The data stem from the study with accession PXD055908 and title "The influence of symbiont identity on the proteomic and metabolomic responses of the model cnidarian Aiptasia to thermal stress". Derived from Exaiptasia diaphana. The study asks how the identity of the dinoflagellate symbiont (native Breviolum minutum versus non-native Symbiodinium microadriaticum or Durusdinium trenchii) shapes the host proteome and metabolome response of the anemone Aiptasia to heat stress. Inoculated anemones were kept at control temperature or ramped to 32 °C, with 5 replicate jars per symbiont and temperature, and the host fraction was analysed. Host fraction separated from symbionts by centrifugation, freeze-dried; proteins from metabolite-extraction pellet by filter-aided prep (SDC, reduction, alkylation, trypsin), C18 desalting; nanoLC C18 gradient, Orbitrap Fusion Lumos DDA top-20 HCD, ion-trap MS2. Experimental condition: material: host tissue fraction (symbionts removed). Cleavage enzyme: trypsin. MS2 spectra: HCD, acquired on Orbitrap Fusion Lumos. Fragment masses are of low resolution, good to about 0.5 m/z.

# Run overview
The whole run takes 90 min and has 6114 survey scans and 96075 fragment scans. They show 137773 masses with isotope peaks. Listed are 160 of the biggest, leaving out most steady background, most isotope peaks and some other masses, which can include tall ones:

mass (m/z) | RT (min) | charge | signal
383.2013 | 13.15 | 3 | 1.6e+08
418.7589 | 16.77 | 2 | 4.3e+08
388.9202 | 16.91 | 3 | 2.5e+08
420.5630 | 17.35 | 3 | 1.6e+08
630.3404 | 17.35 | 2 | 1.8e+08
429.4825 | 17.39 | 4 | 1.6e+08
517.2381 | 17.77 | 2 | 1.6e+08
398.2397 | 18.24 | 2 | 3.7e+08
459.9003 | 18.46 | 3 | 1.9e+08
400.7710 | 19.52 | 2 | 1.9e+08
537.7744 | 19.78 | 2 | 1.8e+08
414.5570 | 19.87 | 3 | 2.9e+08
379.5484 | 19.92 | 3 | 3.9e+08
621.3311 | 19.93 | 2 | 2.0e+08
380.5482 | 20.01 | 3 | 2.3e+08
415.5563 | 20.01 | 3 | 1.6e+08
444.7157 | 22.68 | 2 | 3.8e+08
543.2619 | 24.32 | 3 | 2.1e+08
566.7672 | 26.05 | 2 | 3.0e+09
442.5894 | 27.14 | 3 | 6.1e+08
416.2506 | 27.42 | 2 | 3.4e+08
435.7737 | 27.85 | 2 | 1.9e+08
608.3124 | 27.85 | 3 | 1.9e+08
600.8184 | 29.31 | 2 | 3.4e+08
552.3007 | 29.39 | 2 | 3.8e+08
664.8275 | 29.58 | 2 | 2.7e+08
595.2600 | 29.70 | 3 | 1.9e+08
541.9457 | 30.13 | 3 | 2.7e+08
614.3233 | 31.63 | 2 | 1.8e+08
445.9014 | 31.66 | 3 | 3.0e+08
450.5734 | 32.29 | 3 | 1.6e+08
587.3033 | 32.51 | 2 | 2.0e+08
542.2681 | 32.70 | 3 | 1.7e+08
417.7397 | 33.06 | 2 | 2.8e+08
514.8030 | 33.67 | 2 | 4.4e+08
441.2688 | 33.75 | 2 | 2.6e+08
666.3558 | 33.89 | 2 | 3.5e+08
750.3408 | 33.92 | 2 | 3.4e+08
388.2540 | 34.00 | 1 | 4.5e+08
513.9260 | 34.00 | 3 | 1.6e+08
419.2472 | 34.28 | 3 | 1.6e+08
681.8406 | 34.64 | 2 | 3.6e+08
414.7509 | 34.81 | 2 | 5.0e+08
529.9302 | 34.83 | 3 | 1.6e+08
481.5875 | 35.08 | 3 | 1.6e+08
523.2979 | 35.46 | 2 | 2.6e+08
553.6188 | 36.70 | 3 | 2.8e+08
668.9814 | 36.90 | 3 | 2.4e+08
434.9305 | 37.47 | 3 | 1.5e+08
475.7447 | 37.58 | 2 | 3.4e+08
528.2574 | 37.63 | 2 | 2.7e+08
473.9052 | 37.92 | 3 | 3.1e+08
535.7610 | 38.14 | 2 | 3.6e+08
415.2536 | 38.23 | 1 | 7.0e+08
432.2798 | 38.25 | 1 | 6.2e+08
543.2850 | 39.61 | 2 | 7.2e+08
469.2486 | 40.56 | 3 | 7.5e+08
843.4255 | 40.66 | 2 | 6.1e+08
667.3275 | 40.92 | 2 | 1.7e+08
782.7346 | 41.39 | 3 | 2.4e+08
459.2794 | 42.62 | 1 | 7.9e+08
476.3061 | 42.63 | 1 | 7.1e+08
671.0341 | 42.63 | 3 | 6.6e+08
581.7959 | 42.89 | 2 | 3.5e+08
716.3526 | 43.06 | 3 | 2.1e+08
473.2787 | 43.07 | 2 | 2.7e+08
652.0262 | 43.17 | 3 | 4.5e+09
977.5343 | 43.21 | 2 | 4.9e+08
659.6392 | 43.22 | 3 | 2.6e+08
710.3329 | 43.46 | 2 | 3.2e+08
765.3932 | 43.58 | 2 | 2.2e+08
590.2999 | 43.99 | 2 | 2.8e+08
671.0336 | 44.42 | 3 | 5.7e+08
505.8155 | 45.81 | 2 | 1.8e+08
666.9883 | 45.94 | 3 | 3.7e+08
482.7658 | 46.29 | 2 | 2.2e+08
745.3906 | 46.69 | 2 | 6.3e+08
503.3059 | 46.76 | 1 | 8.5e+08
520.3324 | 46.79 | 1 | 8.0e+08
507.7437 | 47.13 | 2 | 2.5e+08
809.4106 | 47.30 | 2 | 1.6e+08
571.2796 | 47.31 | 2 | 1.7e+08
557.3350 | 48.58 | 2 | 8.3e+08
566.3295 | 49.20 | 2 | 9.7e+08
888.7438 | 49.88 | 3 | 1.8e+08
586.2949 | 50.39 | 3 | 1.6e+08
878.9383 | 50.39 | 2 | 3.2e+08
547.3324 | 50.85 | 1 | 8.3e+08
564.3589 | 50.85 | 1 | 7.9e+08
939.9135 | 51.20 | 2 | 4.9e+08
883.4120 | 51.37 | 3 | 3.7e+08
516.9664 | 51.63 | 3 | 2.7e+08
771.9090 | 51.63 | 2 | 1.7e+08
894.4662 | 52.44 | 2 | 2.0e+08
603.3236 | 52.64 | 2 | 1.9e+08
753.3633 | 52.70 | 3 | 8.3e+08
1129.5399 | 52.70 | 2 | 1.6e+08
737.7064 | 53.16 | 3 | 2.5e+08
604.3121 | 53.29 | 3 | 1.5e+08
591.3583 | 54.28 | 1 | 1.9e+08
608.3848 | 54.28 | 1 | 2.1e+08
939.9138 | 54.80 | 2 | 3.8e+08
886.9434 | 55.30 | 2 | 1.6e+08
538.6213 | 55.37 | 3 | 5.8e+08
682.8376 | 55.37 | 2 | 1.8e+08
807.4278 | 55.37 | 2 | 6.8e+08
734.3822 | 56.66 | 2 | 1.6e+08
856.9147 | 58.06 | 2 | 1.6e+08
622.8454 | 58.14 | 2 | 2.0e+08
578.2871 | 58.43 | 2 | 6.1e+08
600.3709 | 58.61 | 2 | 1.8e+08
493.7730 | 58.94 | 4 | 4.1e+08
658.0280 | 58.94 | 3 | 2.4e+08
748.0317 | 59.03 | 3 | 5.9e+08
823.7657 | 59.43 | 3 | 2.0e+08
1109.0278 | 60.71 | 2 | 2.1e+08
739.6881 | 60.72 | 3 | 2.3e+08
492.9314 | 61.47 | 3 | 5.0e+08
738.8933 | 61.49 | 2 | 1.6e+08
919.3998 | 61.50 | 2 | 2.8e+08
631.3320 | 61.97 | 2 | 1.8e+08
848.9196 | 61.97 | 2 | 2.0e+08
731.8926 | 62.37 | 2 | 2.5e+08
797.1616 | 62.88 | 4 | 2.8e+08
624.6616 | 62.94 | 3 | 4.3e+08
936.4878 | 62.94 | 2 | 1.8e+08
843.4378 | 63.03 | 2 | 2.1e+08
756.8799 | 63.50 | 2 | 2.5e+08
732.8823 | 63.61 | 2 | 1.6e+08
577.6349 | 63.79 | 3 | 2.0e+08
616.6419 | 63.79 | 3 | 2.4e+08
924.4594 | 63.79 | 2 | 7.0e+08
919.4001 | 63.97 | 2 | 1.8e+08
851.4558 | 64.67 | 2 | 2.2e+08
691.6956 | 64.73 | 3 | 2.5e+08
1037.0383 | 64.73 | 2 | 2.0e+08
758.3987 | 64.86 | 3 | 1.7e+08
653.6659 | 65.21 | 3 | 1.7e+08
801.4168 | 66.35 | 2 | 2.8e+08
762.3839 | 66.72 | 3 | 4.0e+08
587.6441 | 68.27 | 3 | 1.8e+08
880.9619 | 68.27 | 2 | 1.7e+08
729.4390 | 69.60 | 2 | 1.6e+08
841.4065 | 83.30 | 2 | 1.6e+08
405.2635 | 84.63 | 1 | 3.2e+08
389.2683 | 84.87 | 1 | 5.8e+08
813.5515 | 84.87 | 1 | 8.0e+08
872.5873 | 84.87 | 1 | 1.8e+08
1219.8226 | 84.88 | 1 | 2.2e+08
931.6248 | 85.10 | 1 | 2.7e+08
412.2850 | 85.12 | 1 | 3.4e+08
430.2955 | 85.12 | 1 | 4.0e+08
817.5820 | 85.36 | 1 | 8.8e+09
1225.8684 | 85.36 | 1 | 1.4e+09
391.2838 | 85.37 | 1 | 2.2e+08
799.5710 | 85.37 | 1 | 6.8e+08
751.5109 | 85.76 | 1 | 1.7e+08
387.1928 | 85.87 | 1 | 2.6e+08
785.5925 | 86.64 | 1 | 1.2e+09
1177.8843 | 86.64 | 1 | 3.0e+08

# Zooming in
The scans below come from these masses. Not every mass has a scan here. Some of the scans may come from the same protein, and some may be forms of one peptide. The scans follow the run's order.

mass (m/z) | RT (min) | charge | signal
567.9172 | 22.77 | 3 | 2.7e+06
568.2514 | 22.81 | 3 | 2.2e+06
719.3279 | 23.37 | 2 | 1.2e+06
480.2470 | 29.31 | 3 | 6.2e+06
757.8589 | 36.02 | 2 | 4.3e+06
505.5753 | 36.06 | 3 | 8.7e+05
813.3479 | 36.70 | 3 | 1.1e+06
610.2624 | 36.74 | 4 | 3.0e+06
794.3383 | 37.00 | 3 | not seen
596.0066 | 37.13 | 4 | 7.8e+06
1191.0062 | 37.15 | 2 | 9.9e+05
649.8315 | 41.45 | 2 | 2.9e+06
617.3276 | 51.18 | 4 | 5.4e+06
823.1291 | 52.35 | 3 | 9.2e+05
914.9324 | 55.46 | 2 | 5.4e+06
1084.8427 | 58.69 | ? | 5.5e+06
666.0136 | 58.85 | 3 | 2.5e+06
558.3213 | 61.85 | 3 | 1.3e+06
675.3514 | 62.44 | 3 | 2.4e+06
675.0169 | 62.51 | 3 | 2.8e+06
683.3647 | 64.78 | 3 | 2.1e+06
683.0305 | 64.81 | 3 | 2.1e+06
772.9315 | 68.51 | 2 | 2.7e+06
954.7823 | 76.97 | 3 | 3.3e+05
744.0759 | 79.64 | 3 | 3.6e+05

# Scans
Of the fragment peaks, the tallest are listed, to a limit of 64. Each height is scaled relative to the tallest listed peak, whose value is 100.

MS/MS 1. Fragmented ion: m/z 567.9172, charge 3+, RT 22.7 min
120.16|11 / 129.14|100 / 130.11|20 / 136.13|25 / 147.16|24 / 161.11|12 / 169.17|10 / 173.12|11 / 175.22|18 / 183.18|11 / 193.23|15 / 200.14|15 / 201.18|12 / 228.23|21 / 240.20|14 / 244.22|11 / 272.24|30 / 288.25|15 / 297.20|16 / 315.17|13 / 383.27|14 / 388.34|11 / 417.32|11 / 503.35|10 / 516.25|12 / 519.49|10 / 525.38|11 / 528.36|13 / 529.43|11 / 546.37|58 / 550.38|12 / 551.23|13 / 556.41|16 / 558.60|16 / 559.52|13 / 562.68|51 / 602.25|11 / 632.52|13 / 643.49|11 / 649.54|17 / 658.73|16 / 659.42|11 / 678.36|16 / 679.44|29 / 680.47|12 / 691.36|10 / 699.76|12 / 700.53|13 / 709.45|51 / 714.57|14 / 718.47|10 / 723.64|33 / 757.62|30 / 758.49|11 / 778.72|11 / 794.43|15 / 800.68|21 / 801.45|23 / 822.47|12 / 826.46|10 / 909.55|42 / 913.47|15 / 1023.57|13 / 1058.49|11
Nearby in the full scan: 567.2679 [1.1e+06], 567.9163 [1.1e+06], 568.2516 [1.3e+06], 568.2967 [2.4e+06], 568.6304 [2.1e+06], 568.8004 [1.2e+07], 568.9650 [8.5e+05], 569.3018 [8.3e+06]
Matched peaks: 175.22 is y1 +R | 288.25 is y2 +I | 417.32 is y3 +E | 679.44 is y5 +YV | 794.43 is y6 +D | 757.62 is y12 2+ | 1023.57 is b9 | 161.11 is a2 | 516.25 is y4 or b5-NH3 | 136.13 is imm(Y) | 680.47 is y5 isotope
Peptide call: TSDNDC[Carbamidomethyl]SKDYVEIR [99%]

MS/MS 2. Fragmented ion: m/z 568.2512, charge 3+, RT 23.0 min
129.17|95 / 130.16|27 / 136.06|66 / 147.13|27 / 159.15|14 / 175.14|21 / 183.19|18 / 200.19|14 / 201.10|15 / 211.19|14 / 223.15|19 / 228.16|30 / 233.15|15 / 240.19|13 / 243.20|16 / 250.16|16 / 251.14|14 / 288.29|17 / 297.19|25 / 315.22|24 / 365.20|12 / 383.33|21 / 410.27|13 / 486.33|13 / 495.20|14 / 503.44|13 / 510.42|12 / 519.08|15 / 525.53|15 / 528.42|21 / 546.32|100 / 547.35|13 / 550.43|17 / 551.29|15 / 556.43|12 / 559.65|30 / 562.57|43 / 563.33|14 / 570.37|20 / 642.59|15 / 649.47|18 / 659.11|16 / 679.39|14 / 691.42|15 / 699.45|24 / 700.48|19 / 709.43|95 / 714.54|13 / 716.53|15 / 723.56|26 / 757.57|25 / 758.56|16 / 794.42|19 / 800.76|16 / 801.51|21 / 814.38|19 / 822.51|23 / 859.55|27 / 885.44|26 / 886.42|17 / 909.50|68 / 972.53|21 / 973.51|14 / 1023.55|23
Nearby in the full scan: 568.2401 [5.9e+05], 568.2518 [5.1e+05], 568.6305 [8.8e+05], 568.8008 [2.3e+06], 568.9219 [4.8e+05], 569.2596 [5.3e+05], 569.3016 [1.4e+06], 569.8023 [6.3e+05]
Matched peaks: 175.14 is y1 +R | 288.29 is y2 +I | 679.39 is y5 +YVE | 794.42 is y6 +D | 757.57 is y12 2+ | 800.76 is y13 2+ +S | 1023.55 is b9 | 136.06 is imm(Y)
Peptide call: TSDNDC[Carbamidomethyl]SKDYVEIR with an M+1 precursor [99%]

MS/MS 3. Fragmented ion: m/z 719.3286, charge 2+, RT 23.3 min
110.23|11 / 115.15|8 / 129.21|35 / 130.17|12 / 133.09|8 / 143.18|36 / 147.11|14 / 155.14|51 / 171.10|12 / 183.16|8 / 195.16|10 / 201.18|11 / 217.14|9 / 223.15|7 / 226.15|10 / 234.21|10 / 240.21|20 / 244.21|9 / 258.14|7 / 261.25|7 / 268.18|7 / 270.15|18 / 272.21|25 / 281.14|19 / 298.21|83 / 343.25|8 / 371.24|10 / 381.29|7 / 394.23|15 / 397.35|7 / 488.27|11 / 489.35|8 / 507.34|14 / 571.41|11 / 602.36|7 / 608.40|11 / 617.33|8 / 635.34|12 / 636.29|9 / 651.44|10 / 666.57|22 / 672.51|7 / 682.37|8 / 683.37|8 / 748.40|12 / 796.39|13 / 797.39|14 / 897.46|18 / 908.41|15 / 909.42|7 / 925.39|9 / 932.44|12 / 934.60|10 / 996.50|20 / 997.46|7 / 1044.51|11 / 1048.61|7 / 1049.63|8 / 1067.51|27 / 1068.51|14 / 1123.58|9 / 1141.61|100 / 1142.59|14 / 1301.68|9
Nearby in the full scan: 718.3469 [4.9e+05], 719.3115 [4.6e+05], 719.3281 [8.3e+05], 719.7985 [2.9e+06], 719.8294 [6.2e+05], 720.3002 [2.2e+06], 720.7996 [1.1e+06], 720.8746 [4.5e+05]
Matched peaks: 147.11 is y1 +K | 381.29 is y3 +YA | 682.37 is y6 +ADD | 797.39 is y7 +D | 925.39 is y8 +Q | 996.50 is y9 +A | 1067.51 is y10 +A | 143.18 is b2 +AA | 272.21 is b3 +E | 371.24 is b4 +V | 129.21 is y1-H2O | 201.18 is y2-NH3 | 908.41 is y8-NH3 | 115.15 is a2 | 244.21 is a3 | 343.25 is a4 | 909.42 is y8-NH3 isotope | 997.46 is y9 isotope | 1068.51 is y10 isotope
Peptide call: AAEVAAQDADDYAK [99%]

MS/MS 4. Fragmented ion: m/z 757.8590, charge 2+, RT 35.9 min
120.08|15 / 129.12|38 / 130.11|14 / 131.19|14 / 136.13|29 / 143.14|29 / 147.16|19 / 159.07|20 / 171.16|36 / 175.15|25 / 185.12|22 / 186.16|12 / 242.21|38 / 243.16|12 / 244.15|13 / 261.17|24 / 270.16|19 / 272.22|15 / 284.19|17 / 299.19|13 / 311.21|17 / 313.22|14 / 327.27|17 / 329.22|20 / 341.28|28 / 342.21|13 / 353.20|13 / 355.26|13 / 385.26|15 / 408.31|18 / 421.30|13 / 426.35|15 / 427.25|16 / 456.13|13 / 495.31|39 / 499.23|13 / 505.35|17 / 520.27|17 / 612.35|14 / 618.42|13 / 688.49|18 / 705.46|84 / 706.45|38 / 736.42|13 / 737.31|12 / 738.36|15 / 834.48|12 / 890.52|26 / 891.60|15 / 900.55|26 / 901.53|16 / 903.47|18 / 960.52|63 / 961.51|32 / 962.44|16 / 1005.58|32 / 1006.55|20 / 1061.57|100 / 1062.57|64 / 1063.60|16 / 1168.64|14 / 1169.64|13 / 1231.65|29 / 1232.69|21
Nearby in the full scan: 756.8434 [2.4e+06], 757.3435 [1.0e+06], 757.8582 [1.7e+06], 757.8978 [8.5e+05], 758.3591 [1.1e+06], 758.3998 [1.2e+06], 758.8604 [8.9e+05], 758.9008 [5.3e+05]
Matched peaks: 147.16 is y1 +K | 261.17 is y2 +N | 408.31 is y3 +F | 495.31 is y4 +S | 705.46 is y6 +PL | 890.52 is y8 +GQ | 1005.58 is y9 +D | 1168.64 is y10 +Y | 159.07 is b2 +GT | 129.12 is y1-H2O | 244.15 is y2-NH3 | 242.21 is b3-H2O | 329.22 is b4-H2O | 131.19 is a2 | 120.08 is imm(F) | 136.13 is imm(Y) | 706.45 is y6 isotope | 891.60 is y8 isotope | 1006.55 is y9 isotope
Peptide call: GTTSYDGQPLSFNK [99%]

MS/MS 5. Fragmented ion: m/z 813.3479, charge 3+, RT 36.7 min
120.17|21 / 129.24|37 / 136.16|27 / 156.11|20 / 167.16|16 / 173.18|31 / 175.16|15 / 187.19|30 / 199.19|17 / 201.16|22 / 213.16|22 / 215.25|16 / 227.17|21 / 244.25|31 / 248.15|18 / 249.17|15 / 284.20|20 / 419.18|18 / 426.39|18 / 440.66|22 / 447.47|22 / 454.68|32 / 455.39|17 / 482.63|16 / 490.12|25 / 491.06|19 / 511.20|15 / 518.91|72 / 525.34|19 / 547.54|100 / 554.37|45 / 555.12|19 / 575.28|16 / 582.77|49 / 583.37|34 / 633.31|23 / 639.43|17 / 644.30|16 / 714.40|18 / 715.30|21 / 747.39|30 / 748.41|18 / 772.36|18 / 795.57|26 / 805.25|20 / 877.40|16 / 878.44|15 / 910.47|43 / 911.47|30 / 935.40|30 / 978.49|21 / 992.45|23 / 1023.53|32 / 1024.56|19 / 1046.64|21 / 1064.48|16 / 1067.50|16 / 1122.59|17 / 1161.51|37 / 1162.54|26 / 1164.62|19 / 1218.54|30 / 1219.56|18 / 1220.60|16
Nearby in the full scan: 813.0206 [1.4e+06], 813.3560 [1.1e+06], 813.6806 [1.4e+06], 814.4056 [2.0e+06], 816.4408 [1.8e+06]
Matched peaks: 156.11 is y1 +H | 644.30 is y5 | 715.30 is y6 +A | 935.40 is y8 +GY | 1064.48 is y9 +E | 1161.51 is y10 +P | 201.16 is b2 +SL | 714.40 is b6 | 454.68 is b7 2+ +H[Carbamidomethyl] | 547.54 is b9 2+ +AN | 1164.62 is b10 +A | 582.77 is b10 2+ | 639.43 is b11 2+ +L | 511.20 is y4-H2O | 173.18 is a2 | 120.17 is imm(F) | 136.16 is imm(Y) | 1162.54 is y10 isotope
Peptide call: SLFHNDH[Carbamidomethyl]ANALPEGYADEDEH [60%] or SLFH[Carbamidomethyl]NDHANALPEGYADEDEH [15%]
The fragments leave the site open.

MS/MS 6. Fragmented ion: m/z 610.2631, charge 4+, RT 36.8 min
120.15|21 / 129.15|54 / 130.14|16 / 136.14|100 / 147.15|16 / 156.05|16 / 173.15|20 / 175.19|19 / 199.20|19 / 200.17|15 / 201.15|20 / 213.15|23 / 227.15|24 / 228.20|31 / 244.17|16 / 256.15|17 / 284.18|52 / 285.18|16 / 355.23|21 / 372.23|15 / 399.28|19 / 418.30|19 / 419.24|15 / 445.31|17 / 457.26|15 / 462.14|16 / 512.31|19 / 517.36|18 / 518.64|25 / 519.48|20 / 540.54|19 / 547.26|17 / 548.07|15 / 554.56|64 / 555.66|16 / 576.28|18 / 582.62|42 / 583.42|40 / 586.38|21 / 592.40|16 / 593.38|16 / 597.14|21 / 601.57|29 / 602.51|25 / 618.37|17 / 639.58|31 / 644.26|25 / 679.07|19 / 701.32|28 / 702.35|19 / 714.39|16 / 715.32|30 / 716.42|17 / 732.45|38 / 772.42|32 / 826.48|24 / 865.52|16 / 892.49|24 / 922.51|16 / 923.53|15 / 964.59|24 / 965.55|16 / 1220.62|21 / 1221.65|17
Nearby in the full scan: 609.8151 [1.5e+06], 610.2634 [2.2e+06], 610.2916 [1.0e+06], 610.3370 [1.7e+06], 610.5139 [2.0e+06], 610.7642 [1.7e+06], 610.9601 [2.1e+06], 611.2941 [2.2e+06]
Matched peaks: 156.05 is y1 +H | 457.26 is y3 +D[Carbamidomethyl]E | 586.38 is y4 +E | 701.32 is y5 +D | 772.42 is y6 +A | 201.15 is b2 +SL | 714.39 is b6 | 922.51 is b8 +HA | 462.14 is b8 2+ | 554.56 is b10 2+ +NA | 1220.62 is b11 +L | 173.15 is a2 | 120.15 is imm(F) | 136.14 is imm(Y) | 1221.65 is b11 isotope
Peptide call: SLFHNDHANALPEGYADED[Carbamidomethyl]EH [25%] or SLFHNDHANALPEGYADEDEH[Carbamidomethyl] [20%] or SLFHNDH[Carbamidomethyl]ANALPEGYADEDEH [10%] or SLFHNDHANALPEGYADE[Carbamidomethyl]DEH [5%]
The fragments leave the site open.

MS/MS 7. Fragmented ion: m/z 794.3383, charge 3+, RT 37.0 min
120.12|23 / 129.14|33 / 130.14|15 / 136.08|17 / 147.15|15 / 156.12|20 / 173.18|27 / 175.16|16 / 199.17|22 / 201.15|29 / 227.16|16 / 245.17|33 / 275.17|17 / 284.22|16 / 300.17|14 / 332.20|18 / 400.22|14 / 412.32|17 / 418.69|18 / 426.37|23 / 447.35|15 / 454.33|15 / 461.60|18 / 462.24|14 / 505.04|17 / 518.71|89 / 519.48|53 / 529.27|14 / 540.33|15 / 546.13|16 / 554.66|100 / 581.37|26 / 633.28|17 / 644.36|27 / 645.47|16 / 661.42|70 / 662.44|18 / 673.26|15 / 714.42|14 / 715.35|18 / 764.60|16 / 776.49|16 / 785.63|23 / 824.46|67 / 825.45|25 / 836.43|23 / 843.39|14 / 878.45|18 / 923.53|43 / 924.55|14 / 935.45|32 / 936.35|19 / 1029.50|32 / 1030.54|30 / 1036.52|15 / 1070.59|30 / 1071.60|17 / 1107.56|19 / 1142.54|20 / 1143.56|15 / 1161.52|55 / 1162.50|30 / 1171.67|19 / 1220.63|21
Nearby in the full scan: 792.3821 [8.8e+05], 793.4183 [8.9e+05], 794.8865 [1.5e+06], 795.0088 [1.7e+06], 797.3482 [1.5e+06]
Matched peaks: 156.12 is y1 +H | 400.22 is y3 +DE | 529.27 is y4 +E | 644.36 is y5 +D | 715.35 is y6 +A | 878.45 is y7 +Y | 935.45 is y8 +G | 1161.52 is y10 +PE | 673.26 is y12 2+ +AL | 633.28 is y17 3+ | 201.15 is b2 +SL | 300.17 is b5 2+ +FHN | 714.42 is b6 +D | 426.37 is b7 2+ +H | 1036.52 is b9 +AN | 518.71 is b9 2+ | 1107.56 is b10 +A | 554.66 is b10 2+ | 1220.63 is b11 +L | 661.42 is b18 3+ | 173.18 is a2 | 581.37 is b5-H2O or y10 2+ | 120.12 is imm(F) | 136.08 is imm(Y) | 936.35 is y8 isotope | 1162.50 is y10 isotope
Peptide call: SLFHNDHANALPEGYADEDEH [99%]

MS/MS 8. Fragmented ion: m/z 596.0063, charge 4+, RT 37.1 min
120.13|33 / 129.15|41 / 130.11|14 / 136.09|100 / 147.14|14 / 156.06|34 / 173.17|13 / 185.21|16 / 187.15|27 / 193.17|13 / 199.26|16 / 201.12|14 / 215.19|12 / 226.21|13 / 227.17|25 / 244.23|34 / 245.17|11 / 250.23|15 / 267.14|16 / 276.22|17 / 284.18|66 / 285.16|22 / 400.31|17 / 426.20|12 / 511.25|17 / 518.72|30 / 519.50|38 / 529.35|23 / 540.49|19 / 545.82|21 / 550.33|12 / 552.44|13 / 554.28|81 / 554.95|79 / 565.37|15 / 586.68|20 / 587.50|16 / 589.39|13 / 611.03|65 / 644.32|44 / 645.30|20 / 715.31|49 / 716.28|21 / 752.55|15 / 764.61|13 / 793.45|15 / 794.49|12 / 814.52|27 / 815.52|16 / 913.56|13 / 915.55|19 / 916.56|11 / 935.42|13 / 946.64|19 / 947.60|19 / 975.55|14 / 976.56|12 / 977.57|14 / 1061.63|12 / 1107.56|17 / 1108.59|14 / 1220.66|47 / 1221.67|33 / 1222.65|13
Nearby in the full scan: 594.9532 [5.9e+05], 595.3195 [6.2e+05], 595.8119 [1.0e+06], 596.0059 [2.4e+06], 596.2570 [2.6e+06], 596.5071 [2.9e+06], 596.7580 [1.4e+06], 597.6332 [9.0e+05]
Same neutral mass as scan 7, in a different charge state and at about the same time. Shared peaks include that scan's b10 2+, b11, y1, y3, y4, y5, y6 and y8.
Matched peaks: 156.06 is y1 +H | 285.16 is y2 +E | 400.31 is y3 +D | 529.35 is y4 +E | 644.32 is y5 +D | 715.31 is y6 +A | 935.42 is y8 +GY | 201.12 is b2 +SL | 426.20 is b7 2+ | 518.72 is b9 2+ +AN | 1107.56 is b10 +A | 554.28 is b10 2+ | 1220.66 is b11 +L | 611.03 is b11 2+ | 752.55 is b14 2+ +PEG | 267.14 is y2-H2O | 511.25 is y4-H2O | 173.17 is a2 | 120.13 is imm(F) | 136.09 is imm(Y) | 645.30 is y5 isotope | 716.28 is y6 isotope | 1108.59 is b10 isotope | 1221.67 is b11 isotope
Peptide call: SLFHNDHANALPEGYADEDEH [99%]

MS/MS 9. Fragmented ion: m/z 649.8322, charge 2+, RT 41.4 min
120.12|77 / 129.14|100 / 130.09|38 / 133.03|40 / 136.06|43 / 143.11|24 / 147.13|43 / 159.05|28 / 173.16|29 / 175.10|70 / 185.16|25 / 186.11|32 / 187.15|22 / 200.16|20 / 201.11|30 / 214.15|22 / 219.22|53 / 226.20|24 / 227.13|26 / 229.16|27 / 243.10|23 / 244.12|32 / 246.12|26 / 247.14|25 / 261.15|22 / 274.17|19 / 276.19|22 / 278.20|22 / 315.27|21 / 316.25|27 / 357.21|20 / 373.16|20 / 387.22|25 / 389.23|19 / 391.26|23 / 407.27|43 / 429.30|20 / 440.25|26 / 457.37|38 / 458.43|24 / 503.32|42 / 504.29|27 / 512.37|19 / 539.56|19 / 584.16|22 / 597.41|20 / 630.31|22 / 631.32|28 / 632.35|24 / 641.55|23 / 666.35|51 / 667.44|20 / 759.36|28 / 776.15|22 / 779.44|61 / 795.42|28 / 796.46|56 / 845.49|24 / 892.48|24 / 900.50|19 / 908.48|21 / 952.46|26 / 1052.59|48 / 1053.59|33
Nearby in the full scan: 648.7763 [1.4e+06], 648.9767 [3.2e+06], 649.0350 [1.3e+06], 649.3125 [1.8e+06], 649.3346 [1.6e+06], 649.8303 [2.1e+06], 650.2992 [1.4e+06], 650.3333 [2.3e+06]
Matched peaks: 147.13 is y1 +K | 261.15 is y2 +N | 503.32 is y5 +GGQ | 666.35 is y6 +Y | 779.44 is y7 +L | 1052.59 is y9 +C[Carbamidomethyl]I | 407.27 is b3 +FVC[Carbamidomethyl] | 796.46 is b6 +ILY | 129.14 is y1-H2O | 429.30 is y4-NH3 | 229.16 is b2-H2O | 219.22 is a2 | 389.23 is y3 or b3-H2O | 892.48 is y8 or b8-H2O | 136.06 is imm(Y) | 667.44 is y6 isotope | 1053.59 is y9 isotope
Peptide call: FVC[Carbamidomethyl]ILYGGQNK [99%]

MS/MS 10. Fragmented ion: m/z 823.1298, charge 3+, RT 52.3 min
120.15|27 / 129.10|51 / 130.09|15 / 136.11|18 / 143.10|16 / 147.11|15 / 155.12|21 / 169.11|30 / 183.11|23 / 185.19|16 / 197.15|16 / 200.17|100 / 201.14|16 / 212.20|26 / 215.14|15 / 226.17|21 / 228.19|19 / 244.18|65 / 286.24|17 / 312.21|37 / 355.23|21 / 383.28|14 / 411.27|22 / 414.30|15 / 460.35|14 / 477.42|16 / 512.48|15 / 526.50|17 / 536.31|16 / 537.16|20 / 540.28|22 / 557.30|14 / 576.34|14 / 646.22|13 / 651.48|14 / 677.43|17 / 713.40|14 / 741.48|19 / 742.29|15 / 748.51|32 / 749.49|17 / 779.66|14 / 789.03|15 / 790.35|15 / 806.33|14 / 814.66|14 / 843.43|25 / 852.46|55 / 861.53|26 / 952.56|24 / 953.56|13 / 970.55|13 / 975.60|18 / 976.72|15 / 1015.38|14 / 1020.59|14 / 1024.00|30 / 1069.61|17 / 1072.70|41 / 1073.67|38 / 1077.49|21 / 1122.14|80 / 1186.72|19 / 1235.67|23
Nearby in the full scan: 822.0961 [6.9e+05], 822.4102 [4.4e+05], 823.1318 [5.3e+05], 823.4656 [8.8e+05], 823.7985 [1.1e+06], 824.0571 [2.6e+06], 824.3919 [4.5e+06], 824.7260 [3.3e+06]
Matched peaks: 147.11 is y1 +K | 477.42 is y4 +QTT | 576.34 is y5 +V | 677.43 is y6 +T | 748.51 is y7 +A | 861.53 is y8 +I | 975.60 is y9 +N | 1072.70 is y10 +P | 537.16 is y10 2+ | 1186.72 is y11 +N | 185.19 is b2 +AL | 286.24 is b5 2+ +KEE | 741.48 is b7 +GI | 970.55 is b9 +QT | 1069.61 is b10 +V | 129.10 is y1-H2O | 460.35 is y4-NH3 | 852.46 is b8-NH3 | 952.56 is b9-H2O | 414.30 is a4 | 953.56 is b9-H2O isotope
Peptide call: ALKEEGIQTVLVNPNIATVQTTK [99%]

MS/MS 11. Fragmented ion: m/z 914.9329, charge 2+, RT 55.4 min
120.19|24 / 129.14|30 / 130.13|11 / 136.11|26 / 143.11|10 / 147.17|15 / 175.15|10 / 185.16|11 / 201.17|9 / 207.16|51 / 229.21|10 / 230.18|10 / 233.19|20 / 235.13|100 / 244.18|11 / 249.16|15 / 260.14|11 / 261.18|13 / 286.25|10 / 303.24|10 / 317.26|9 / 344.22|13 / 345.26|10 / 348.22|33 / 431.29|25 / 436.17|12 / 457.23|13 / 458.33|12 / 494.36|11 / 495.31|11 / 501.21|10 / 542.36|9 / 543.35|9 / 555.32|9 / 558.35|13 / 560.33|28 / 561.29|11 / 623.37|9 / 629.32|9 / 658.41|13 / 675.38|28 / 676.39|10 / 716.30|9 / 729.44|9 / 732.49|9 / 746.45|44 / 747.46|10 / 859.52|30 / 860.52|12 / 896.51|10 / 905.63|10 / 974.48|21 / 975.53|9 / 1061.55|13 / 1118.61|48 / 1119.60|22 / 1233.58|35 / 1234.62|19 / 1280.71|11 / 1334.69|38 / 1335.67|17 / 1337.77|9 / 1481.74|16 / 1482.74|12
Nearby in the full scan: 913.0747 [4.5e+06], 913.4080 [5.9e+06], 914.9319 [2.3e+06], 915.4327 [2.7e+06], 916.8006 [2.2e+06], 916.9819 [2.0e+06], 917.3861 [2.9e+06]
Matched peaks: 147.17 is y1 +K | 260.14 is y2 +L | 317.26 is y3 +G | 431.29 is y4 +N | 560.33 is y5 +E | 675.38 is y6 +D | 746.45 is y7 +A | 859.52 is y8 +I | 974.48 is y9 +D | 1061.55 is y10 +S | 1118.61 is y11 +G | 1233.58 is y12 +D | 1334.69 is y13 +T | 1481.74 is y14 +F | 235.13 is b2 +AY | 348.22 is b3 +I | 495.31 is b4 +F | 129.14 is y1-H2O | 542.36 is y5-H2O | 729.44 is y7-NH3 | 207.16 is a2 | 120.19 is imm(F) | 136.11 is imm(Y) | 561.29 is y5 isotope | 676.39 is y6 isotope | 747.46 is y7 isotope | 860.52 is y8 isotope | 975.53 is y9 isotope | 1119.60 is y11 isotope | 1234.62 is y12 isotope | 1335.67 is y13 isotope | 1482.74 is y14 isotope
Peptide call: AYIFTDGSDIADENGLK [99%]

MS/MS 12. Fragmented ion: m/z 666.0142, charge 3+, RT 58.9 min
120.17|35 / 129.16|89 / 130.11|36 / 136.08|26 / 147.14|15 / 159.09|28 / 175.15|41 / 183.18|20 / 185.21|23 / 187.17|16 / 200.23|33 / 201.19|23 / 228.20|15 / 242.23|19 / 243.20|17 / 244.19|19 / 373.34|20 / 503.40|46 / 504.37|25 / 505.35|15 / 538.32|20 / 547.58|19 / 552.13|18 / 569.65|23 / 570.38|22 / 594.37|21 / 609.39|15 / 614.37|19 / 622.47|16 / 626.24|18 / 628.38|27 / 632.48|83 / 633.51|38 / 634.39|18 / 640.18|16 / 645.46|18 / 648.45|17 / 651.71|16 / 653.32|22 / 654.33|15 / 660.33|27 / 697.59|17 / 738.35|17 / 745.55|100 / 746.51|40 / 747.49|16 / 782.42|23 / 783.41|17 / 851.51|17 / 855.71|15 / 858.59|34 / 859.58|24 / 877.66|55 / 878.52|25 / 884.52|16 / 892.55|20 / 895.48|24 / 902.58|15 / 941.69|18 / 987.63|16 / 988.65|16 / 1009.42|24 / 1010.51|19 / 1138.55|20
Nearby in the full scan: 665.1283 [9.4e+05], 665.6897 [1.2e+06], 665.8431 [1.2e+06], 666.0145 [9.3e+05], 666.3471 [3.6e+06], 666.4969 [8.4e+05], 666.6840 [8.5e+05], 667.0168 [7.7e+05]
Matched peaks: no assignments
Peptide call: not identified

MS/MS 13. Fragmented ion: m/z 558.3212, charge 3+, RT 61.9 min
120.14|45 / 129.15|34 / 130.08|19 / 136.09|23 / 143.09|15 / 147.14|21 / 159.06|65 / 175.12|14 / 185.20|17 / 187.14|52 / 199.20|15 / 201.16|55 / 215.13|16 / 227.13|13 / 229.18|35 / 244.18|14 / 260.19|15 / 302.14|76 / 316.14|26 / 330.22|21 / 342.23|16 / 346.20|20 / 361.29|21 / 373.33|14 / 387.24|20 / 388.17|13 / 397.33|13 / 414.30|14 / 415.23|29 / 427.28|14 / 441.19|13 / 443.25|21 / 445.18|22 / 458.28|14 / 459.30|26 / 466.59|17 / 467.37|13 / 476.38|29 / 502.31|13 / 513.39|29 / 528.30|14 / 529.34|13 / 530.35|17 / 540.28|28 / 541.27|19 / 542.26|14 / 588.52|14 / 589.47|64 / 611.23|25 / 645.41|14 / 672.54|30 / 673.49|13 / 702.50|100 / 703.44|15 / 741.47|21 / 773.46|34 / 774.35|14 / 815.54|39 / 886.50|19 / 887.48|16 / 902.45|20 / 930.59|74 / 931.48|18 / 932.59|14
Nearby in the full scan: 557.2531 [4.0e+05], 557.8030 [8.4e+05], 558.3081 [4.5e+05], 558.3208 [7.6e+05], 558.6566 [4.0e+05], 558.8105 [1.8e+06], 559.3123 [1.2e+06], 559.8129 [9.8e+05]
Matched peaks: 147.14 is y1 +K | 260.19 is y2 +L | 373.33 is y3 +L | 187.14 is y3 2+ | 502.31 is y4 +E | 672.54 is y6 +GI | 414.30 is b4 | 513.39 is b5 +V | 741.47 is b7 +LD | 129.15 is y1-H2O | 397.33 is b4-NH3 | 136.09 is imm(Y) | 673.49 is y6 isotope
Peptide call: KAVDVLDPYGIELLK [98%]

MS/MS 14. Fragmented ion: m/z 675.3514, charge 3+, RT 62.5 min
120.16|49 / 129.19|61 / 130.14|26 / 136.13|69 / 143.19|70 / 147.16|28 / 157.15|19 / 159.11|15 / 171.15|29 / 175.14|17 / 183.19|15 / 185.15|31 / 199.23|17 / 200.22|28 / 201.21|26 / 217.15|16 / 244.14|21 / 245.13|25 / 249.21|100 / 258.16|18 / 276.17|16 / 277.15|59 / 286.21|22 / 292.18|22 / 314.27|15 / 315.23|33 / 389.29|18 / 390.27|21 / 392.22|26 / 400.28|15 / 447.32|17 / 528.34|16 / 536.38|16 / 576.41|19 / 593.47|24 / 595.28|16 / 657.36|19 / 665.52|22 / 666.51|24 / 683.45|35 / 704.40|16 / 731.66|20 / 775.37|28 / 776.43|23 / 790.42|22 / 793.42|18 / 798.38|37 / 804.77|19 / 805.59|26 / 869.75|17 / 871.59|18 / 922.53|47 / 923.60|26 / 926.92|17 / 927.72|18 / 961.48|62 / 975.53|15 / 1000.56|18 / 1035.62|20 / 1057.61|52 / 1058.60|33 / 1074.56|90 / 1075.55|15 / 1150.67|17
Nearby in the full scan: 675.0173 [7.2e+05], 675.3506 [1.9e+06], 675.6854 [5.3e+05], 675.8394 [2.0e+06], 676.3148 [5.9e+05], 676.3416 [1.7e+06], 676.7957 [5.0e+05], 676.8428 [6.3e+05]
Matched peaks: 147.16 is y1 +K | 790.42 is y7 | 1000.56 is y9 +PL | 1057.61 is y10 +G | 593.47 is y11 2+ +K | 731.66 is y13 2+ +IY | 869.75 is y15 2+ +EF | 926.92 is y16 2+ +D | 171.15 is b2 +GL | 286.21 is b3 +D | 129.19 is y1-H2O | 143.19 is a2 | 258.16 is a3 | 657.36 is b6-H2O or y6-H2O | 120.16 is imm(F) | 136.13 is imm(Y) | 1058.60 is y10 isotope
Peptide call: GLDEFIYKGPLDSDNLVK with an M+1 precursor [99%]

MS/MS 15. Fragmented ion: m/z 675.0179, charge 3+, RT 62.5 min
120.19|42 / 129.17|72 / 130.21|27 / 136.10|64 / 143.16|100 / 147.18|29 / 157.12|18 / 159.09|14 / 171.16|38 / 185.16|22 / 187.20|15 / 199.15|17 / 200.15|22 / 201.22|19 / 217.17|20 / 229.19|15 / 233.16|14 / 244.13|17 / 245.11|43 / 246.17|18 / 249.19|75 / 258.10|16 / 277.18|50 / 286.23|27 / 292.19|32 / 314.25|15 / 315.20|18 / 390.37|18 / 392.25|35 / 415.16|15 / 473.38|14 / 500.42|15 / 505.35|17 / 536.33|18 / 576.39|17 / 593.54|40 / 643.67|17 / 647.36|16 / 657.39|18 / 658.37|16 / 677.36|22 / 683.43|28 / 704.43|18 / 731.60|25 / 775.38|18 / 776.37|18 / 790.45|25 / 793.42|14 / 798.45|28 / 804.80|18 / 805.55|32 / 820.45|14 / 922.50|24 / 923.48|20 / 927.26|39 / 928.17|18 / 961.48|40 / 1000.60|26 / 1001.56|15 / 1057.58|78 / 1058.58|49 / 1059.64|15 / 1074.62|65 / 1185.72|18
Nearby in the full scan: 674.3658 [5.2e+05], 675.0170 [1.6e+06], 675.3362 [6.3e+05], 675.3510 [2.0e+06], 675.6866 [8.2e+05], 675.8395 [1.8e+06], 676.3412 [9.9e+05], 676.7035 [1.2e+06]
Matched peaks: 147.18 is y1 +K | 473.38 is y4 +NLV | 790.45 is y7 +DSD | 1000.60 is y9 +PL | 1057.58 is y10 +G | 1185.72 is y11 +K | 593.54 is y11 2+ | 731.60 is y13 2+ +IY | 927.26 is y16 2+ +DEF | 171.16 is b2 +GL | 286.23 is b3 +D | 415.16 is b4 +E | 129.17 is y1-H2O | 229.19 is y2-NH3 | 820.45 is b7-H2O | 143.16 is a2 | 258.10 is a3 | 647.36 is a6 | 657.39 is b6-H2O or y6-H2O | 120.19 is imm(F) | 136.10 is imm(Y) | 1001.56 is y9 isotope | 1058.58 is y10 isotope
Peptide call: GLDEFIYKGPLDSDNLVK [99%]

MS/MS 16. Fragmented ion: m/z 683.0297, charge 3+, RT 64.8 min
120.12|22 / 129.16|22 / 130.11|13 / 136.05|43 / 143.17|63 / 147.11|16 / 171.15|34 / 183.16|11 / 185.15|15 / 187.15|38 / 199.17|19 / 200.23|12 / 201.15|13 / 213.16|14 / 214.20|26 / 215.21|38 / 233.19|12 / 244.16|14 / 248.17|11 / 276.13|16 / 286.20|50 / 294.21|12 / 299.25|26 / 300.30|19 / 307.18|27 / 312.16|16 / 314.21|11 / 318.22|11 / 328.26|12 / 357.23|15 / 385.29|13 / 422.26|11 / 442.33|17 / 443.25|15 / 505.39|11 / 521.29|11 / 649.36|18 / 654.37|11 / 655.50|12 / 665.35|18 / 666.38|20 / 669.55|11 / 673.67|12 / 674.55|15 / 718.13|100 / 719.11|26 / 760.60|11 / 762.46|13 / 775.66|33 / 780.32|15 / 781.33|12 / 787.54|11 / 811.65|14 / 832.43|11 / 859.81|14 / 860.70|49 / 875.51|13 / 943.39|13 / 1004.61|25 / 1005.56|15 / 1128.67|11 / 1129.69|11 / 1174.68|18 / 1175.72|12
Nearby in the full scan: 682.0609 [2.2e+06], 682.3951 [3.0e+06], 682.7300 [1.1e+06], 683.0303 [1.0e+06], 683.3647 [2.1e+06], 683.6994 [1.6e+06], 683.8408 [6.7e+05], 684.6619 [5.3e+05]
Matched peaks: 147.11 is y1 +K | 307.18 is y2 +C[Carbamidomethyl] | 422.26 is y3 +D | 521.29 is y4 +V | 649.36 is y5 +K | 762.46 is y6 +L | 875.51 is y7 +L | 1004.61 is y8 +E | 1174.68 is y10 +GI | 669.55 is y11 2+ +Y | 718.13 is y12 2+ +P | 775.66 is y13 2+ +D | 832.43 is y14 2+ +L | 171.15 is b2 +AV | 286.20 is b3 +D | 385.29 is b4 +V | 129.16 is y1-H2O | 143.17 is a2 | 357.23 is a4 | 136.05 is imm(Y) | 1005.56 is y8 isotope | 1175.72 is y10 isotope
Peptide call: AVDVLDPYGIELLKVDC[Carbamidomethyl]K [99%]

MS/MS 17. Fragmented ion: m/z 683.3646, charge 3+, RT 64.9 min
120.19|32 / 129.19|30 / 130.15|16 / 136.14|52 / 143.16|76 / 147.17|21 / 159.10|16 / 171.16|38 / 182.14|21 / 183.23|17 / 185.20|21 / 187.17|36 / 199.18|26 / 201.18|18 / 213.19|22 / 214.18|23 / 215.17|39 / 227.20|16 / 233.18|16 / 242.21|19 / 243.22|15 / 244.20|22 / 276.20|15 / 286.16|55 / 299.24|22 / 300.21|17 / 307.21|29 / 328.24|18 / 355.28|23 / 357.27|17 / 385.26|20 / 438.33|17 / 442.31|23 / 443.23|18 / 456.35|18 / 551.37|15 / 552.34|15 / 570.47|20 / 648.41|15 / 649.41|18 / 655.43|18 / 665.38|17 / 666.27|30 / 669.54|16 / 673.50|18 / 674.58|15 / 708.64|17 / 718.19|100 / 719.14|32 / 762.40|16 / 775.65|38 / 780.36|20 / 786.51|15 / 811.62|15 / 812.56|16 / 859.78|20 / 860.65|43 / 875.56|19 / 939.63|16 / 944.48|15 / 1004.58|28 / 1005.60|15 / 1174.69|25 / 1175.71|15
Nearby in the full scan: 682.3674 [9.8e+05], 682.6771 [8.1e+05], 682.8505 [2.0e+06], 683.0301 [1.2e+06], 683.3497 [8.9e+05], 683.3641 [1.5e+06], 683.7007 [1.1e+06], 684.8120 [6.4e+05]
Matched peaks: 147.17 is y1 +K | 307.21 is y2 +C[Carbamidomethyl] | 649.41 is y5 +KVD | 762.40 is y6 +L | 875.56 is y7 +L | 438.33 is y7 2+ | 1004.58 is y8 +E | 1174.69 is y10 +GI | 669.54 is y11 2+ +Y | 718.19 is y12 2+ +P | 775.65 is y13 2+ +D | 171.16 is b2 +AV | 286.16 is b3 +D | 385.26 is b4 +V | 129.19 is y1-H2O | 143.16 is a2 | 357.27 is a4 | 136.14 is imm(Y) | 1005.60 is y8 isotope | 1175.71 is y10 isotope
Peptide call: AVDVLDPYGIELLKVDC[Carbamidomethyl]K with an M+1 precursor [99%]

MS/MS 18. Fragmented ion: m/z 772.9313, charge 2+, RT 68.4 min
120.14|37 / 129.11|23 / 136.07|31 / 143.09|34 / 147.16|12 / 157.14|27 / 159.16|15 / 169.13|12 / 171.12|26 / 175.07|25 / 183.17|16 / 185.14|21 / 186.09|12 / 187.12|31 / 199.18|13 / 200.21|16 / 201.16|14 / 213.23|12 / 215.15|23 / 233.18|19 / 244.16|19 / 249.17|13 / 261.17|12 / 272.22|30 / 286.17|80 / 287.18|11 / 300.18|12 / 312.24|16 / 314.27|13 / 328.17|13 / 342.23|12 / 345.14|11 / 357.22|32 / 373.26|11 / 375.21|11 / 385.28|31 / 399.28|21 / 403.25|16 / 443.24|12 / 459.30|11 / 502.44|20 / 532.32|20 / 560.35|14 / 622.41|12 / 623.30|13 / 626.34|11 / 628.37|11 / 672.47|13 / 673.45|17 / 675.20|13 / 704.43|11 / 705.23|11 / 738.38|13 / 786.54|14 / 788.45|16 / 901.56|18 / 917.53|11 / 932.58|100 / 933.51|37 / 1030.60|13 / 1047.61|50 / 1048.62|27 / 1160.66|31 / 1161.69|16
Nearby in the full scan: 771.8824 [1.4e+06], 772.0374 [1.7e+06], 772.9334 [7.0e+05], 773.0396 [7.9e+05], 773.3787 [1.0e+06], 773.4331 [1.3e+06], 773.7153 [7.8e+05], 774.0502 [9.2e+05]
Compared with scan 13, the neutral mass is about 128.09 Da lighter. The peaks in common include that scan's y1, y3, y4 and y6. Moved by the same mass: scan 13's b4 to 286.17 (b3 here), b5 to 385.28 (b4 here).
Matched peaks: 147.16 is y1 +K | 373.26 is y3 +LL | 502.44 is y4 +E | 672.47 is y6 +GI | 932.58 is y8 +PY | 1047.61 is y9 +D | 1160.66 is y10 +L | 171.12 is b2 +AV | 286.17 is b3 +D | 385.28 is b4 +V | 129.11 is y1-H2O | 1030.60 is y9-NH3 | 143.09 is a2 | 357.22 is a4 | 136.07 is imm(Y) | 933.51 is y8 isotope | 1048.62 is y9 isotope | 1161.69 is y10 isotope
Peptide call: AVDVLDPYGIELLK [99%]

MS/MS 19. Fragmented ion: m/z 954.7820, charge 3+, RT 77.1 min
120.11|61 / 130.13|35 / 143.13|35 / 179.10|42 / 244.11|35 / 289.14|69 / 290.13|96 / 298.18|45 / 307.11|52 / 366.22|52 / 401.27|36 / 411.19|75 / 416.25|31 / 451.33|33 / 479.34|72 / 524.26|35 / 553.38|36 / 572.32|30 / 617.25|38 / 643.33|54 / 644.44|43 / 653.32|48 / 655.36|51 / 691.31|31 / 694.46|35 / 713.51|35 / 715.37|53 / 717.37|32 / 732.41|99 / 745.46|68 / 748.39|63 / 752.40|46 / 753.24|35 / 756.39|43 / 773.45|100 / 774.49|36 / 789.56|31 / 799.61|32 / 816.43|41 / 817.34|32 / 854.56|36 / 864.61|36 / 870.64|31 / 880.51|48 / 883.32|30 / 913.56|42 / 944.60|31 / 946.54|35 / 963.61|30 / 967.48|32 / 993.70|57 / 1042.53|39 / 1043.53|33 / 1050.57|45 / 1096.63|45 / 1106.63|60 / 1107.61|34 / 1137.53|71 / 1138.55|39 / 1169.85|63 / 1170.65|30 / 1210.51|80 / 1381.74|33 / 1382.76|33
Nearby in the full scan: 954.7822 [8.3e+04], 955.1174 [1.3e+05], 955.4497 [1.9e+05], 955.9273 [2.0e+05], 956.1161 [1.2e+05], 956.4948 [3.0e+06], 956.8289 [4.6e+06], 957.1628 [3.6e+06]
Matched peaks: 715.37 is y6 | 816.43 is y7 +T | 963.61 is y8 +F | 1050.57 is y9 +S | 1381.74 is y12 +PSF | 854.56 is y16 2+ | 694.46 is b7 | 655.36 is b13 2+ | 120.11 is imm(F) | 1382.76 is y12 isotope
Peptide call: SGDYDGVFLSNGPGDPSFSFTAIENIR [90%]

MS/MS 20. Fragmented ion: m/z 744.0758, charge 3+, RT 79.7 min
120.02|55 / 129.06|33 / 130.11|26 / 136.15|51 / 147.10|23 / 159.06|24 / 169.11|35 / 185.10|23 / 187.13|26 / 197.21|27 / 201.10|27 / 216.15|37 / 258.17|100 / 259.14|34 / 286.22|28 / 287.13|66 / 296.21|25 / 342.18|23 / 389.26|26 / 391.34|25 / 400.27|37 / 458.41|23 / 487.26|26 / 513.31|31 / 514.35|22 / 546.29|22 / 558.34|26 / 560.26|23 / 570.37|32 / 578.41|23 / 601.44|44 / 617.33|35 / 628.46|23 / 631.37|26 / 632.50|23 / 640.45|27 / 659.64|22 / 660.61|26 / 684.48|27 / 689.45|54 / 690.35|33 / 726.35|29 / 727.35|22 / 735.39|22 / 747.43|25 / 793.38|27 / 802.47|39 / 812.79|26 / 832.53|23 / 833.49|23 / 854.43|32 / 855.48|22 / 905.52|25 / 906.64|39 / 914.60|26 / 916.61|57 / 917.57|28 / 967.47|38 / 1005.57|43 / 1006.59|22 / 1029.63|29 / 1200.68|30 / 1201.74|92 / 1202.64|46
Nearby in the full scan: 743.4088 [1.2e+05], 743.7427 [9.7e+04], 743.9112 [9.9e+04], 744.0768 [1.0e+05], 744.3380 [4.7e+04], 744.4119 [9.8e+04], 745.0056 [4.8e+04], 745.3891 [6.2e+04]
Matched peaks: 147.10 is y1 +K | 689.45 is y7 | 802.47 is y8 +L | 916.61 is y9 +N | 1029.63 is y10 +L | 216.15 is b2 +SQ | 287.13 is b3 +A | 400.27 is b4 +L | 513.31 is b5 +I | 570.37 is b6 +G | 1200.68 is b12 | 906.64 is b18 2+ | 129.06 is y1-H2O | 187.13 is y2-NH3 | 286.22 is y3-NH3 | 136.15 is imm(Y) | 917.57 is y9 isotope
Peptide call: SQALIGPYVEAALNLGTIDVGK with an M+1 precursor [99%]

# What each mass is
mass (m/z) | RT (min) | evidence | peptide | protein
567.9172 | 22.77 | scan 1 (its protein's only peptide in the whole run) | TSDNDC[Carbamidomethyl]SKDYVEIR | CUB domain-containing protein (A0A913YNC9) (rests on one peptide)
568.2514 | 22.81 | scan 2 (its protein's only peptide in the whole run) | TSDNDC[Carbamidomethyl]SKDYVEIR with an M+1 precursor | CUB domain-containing protein (A0A913YNC9) (rests on one peptide)
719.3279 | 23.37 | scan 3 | AAEVAAQDADDYAK | Aspartate--tRNA ligase, cytoplasmic (A0A913X497)
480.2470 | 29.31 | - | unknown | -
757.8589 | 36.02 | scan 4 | GTTSYDGQPLSFNK | Thioredoxin domain-containing protein (A0A913YMQ9)
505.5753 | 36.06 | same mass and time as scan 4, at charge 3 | GTTSYDGQPLSFNK | Thioredoxin domain-containing protein (A0A913YMQ9)
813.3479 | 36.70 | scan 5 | SLFHNDH[Carbamidomethyl]ANALPEGYADEDEH (uncertain) | Cytochrome c oxidase subunit (A0A913XKM1), if the peptide is right
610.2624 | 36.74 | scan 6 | SLFHNDHANALPEGYADED[Carbamidomethyl]EH (only a guess) | Cytochrome c oxidase subunit (A0A913XKM1), if the peptide is right
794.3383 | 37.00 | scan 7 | SLFHNDHANALPEGYADEDEH | Cytochrome c oxidase subunit (A0A913XKM1)
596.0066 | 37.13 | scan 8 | SLFHNDHANALPEGYADEDEH | Cytochrome c oxidase subunit (A0A913XKM1)
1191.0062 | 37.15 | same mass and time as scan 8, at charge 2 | SLFHNDHANALPEGYADEDEH | Cytochrome c oxidase subunit (A0A913XKM1)
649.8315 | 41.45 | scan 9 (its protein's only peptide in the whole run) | FVC[Carbamidomethyl]ILYGGQNK | Uncharacterized protein (A0A913WT33) (rests on one peptide)
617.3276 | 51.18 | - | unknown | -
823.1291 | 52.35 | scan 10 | ALKEEGIQTVLVNPNIATVQTTK | Aspartate carbamoyltransferase (A0A913WYG0)
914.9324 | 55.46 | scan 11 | AYIFTDGSDIADENGLK | Thioredoxin domain-containing protein (A0A913YMQ9)
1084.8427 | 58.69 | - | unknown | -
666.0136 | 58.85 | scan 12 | unknown | -
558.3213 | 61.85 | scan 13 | KAVDVLDPYGIELLK | Thioredoxin domain-containing protein (A0A913YMQ9)
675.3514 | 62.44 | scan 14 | GLDEFIYKGPLDSDNLVK with an M+1 precursor | Thioredoxin domain-containing protein (A0A913YMQ9)
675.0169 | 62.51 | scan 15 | GLDEFIYKGPLDSDNLVK | Thioredoxin domain-containing protein (A0A913YMQ9)
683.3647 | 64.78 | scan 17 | AVDVLDPYGIELLKVDC[Carbamidomethyl]K with an M+1 precursor | Thioredoxin domain-containing protein (A0A913YMQ9)
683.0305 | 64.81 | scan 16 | AVDVLDPYGIELLKVDC[Carbamidomethyl]K | Thioredoxin domain-containing protein (A0A913YMQ9)
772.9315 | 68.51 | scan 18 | AVDVLDPYGIELLK | Thioredoxin domain-containing protein (A0A913YMQ9)
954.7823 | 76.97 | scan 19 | SGDYDGVFLSNGPGDPSFSFTAIENIR | Aspartate carbamoyltransferase (A0A913WYG0)
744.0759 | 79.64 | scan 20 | SQALIGPYVEAALNLGTIDVGK with an M+1 precursor | Thioredoxin domain-containing protein (A0A913YMQ9)

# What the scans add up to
- Scans 4, 11, 13, 14, 15, 16, 17, 18 and 20: 7 peptides of Thioredoxin domain-containing protein (A0A913YMQ9). These scans cover residues 71-89, 256-286, 608-629 and 663-680 of its 995 residues.
- Scans 10 and 19: 2 peptides of Aspartate carbamoyltransferase (A0A913WYG0). These scans cover residues 237-263 and 301-323 of its 2102 residues.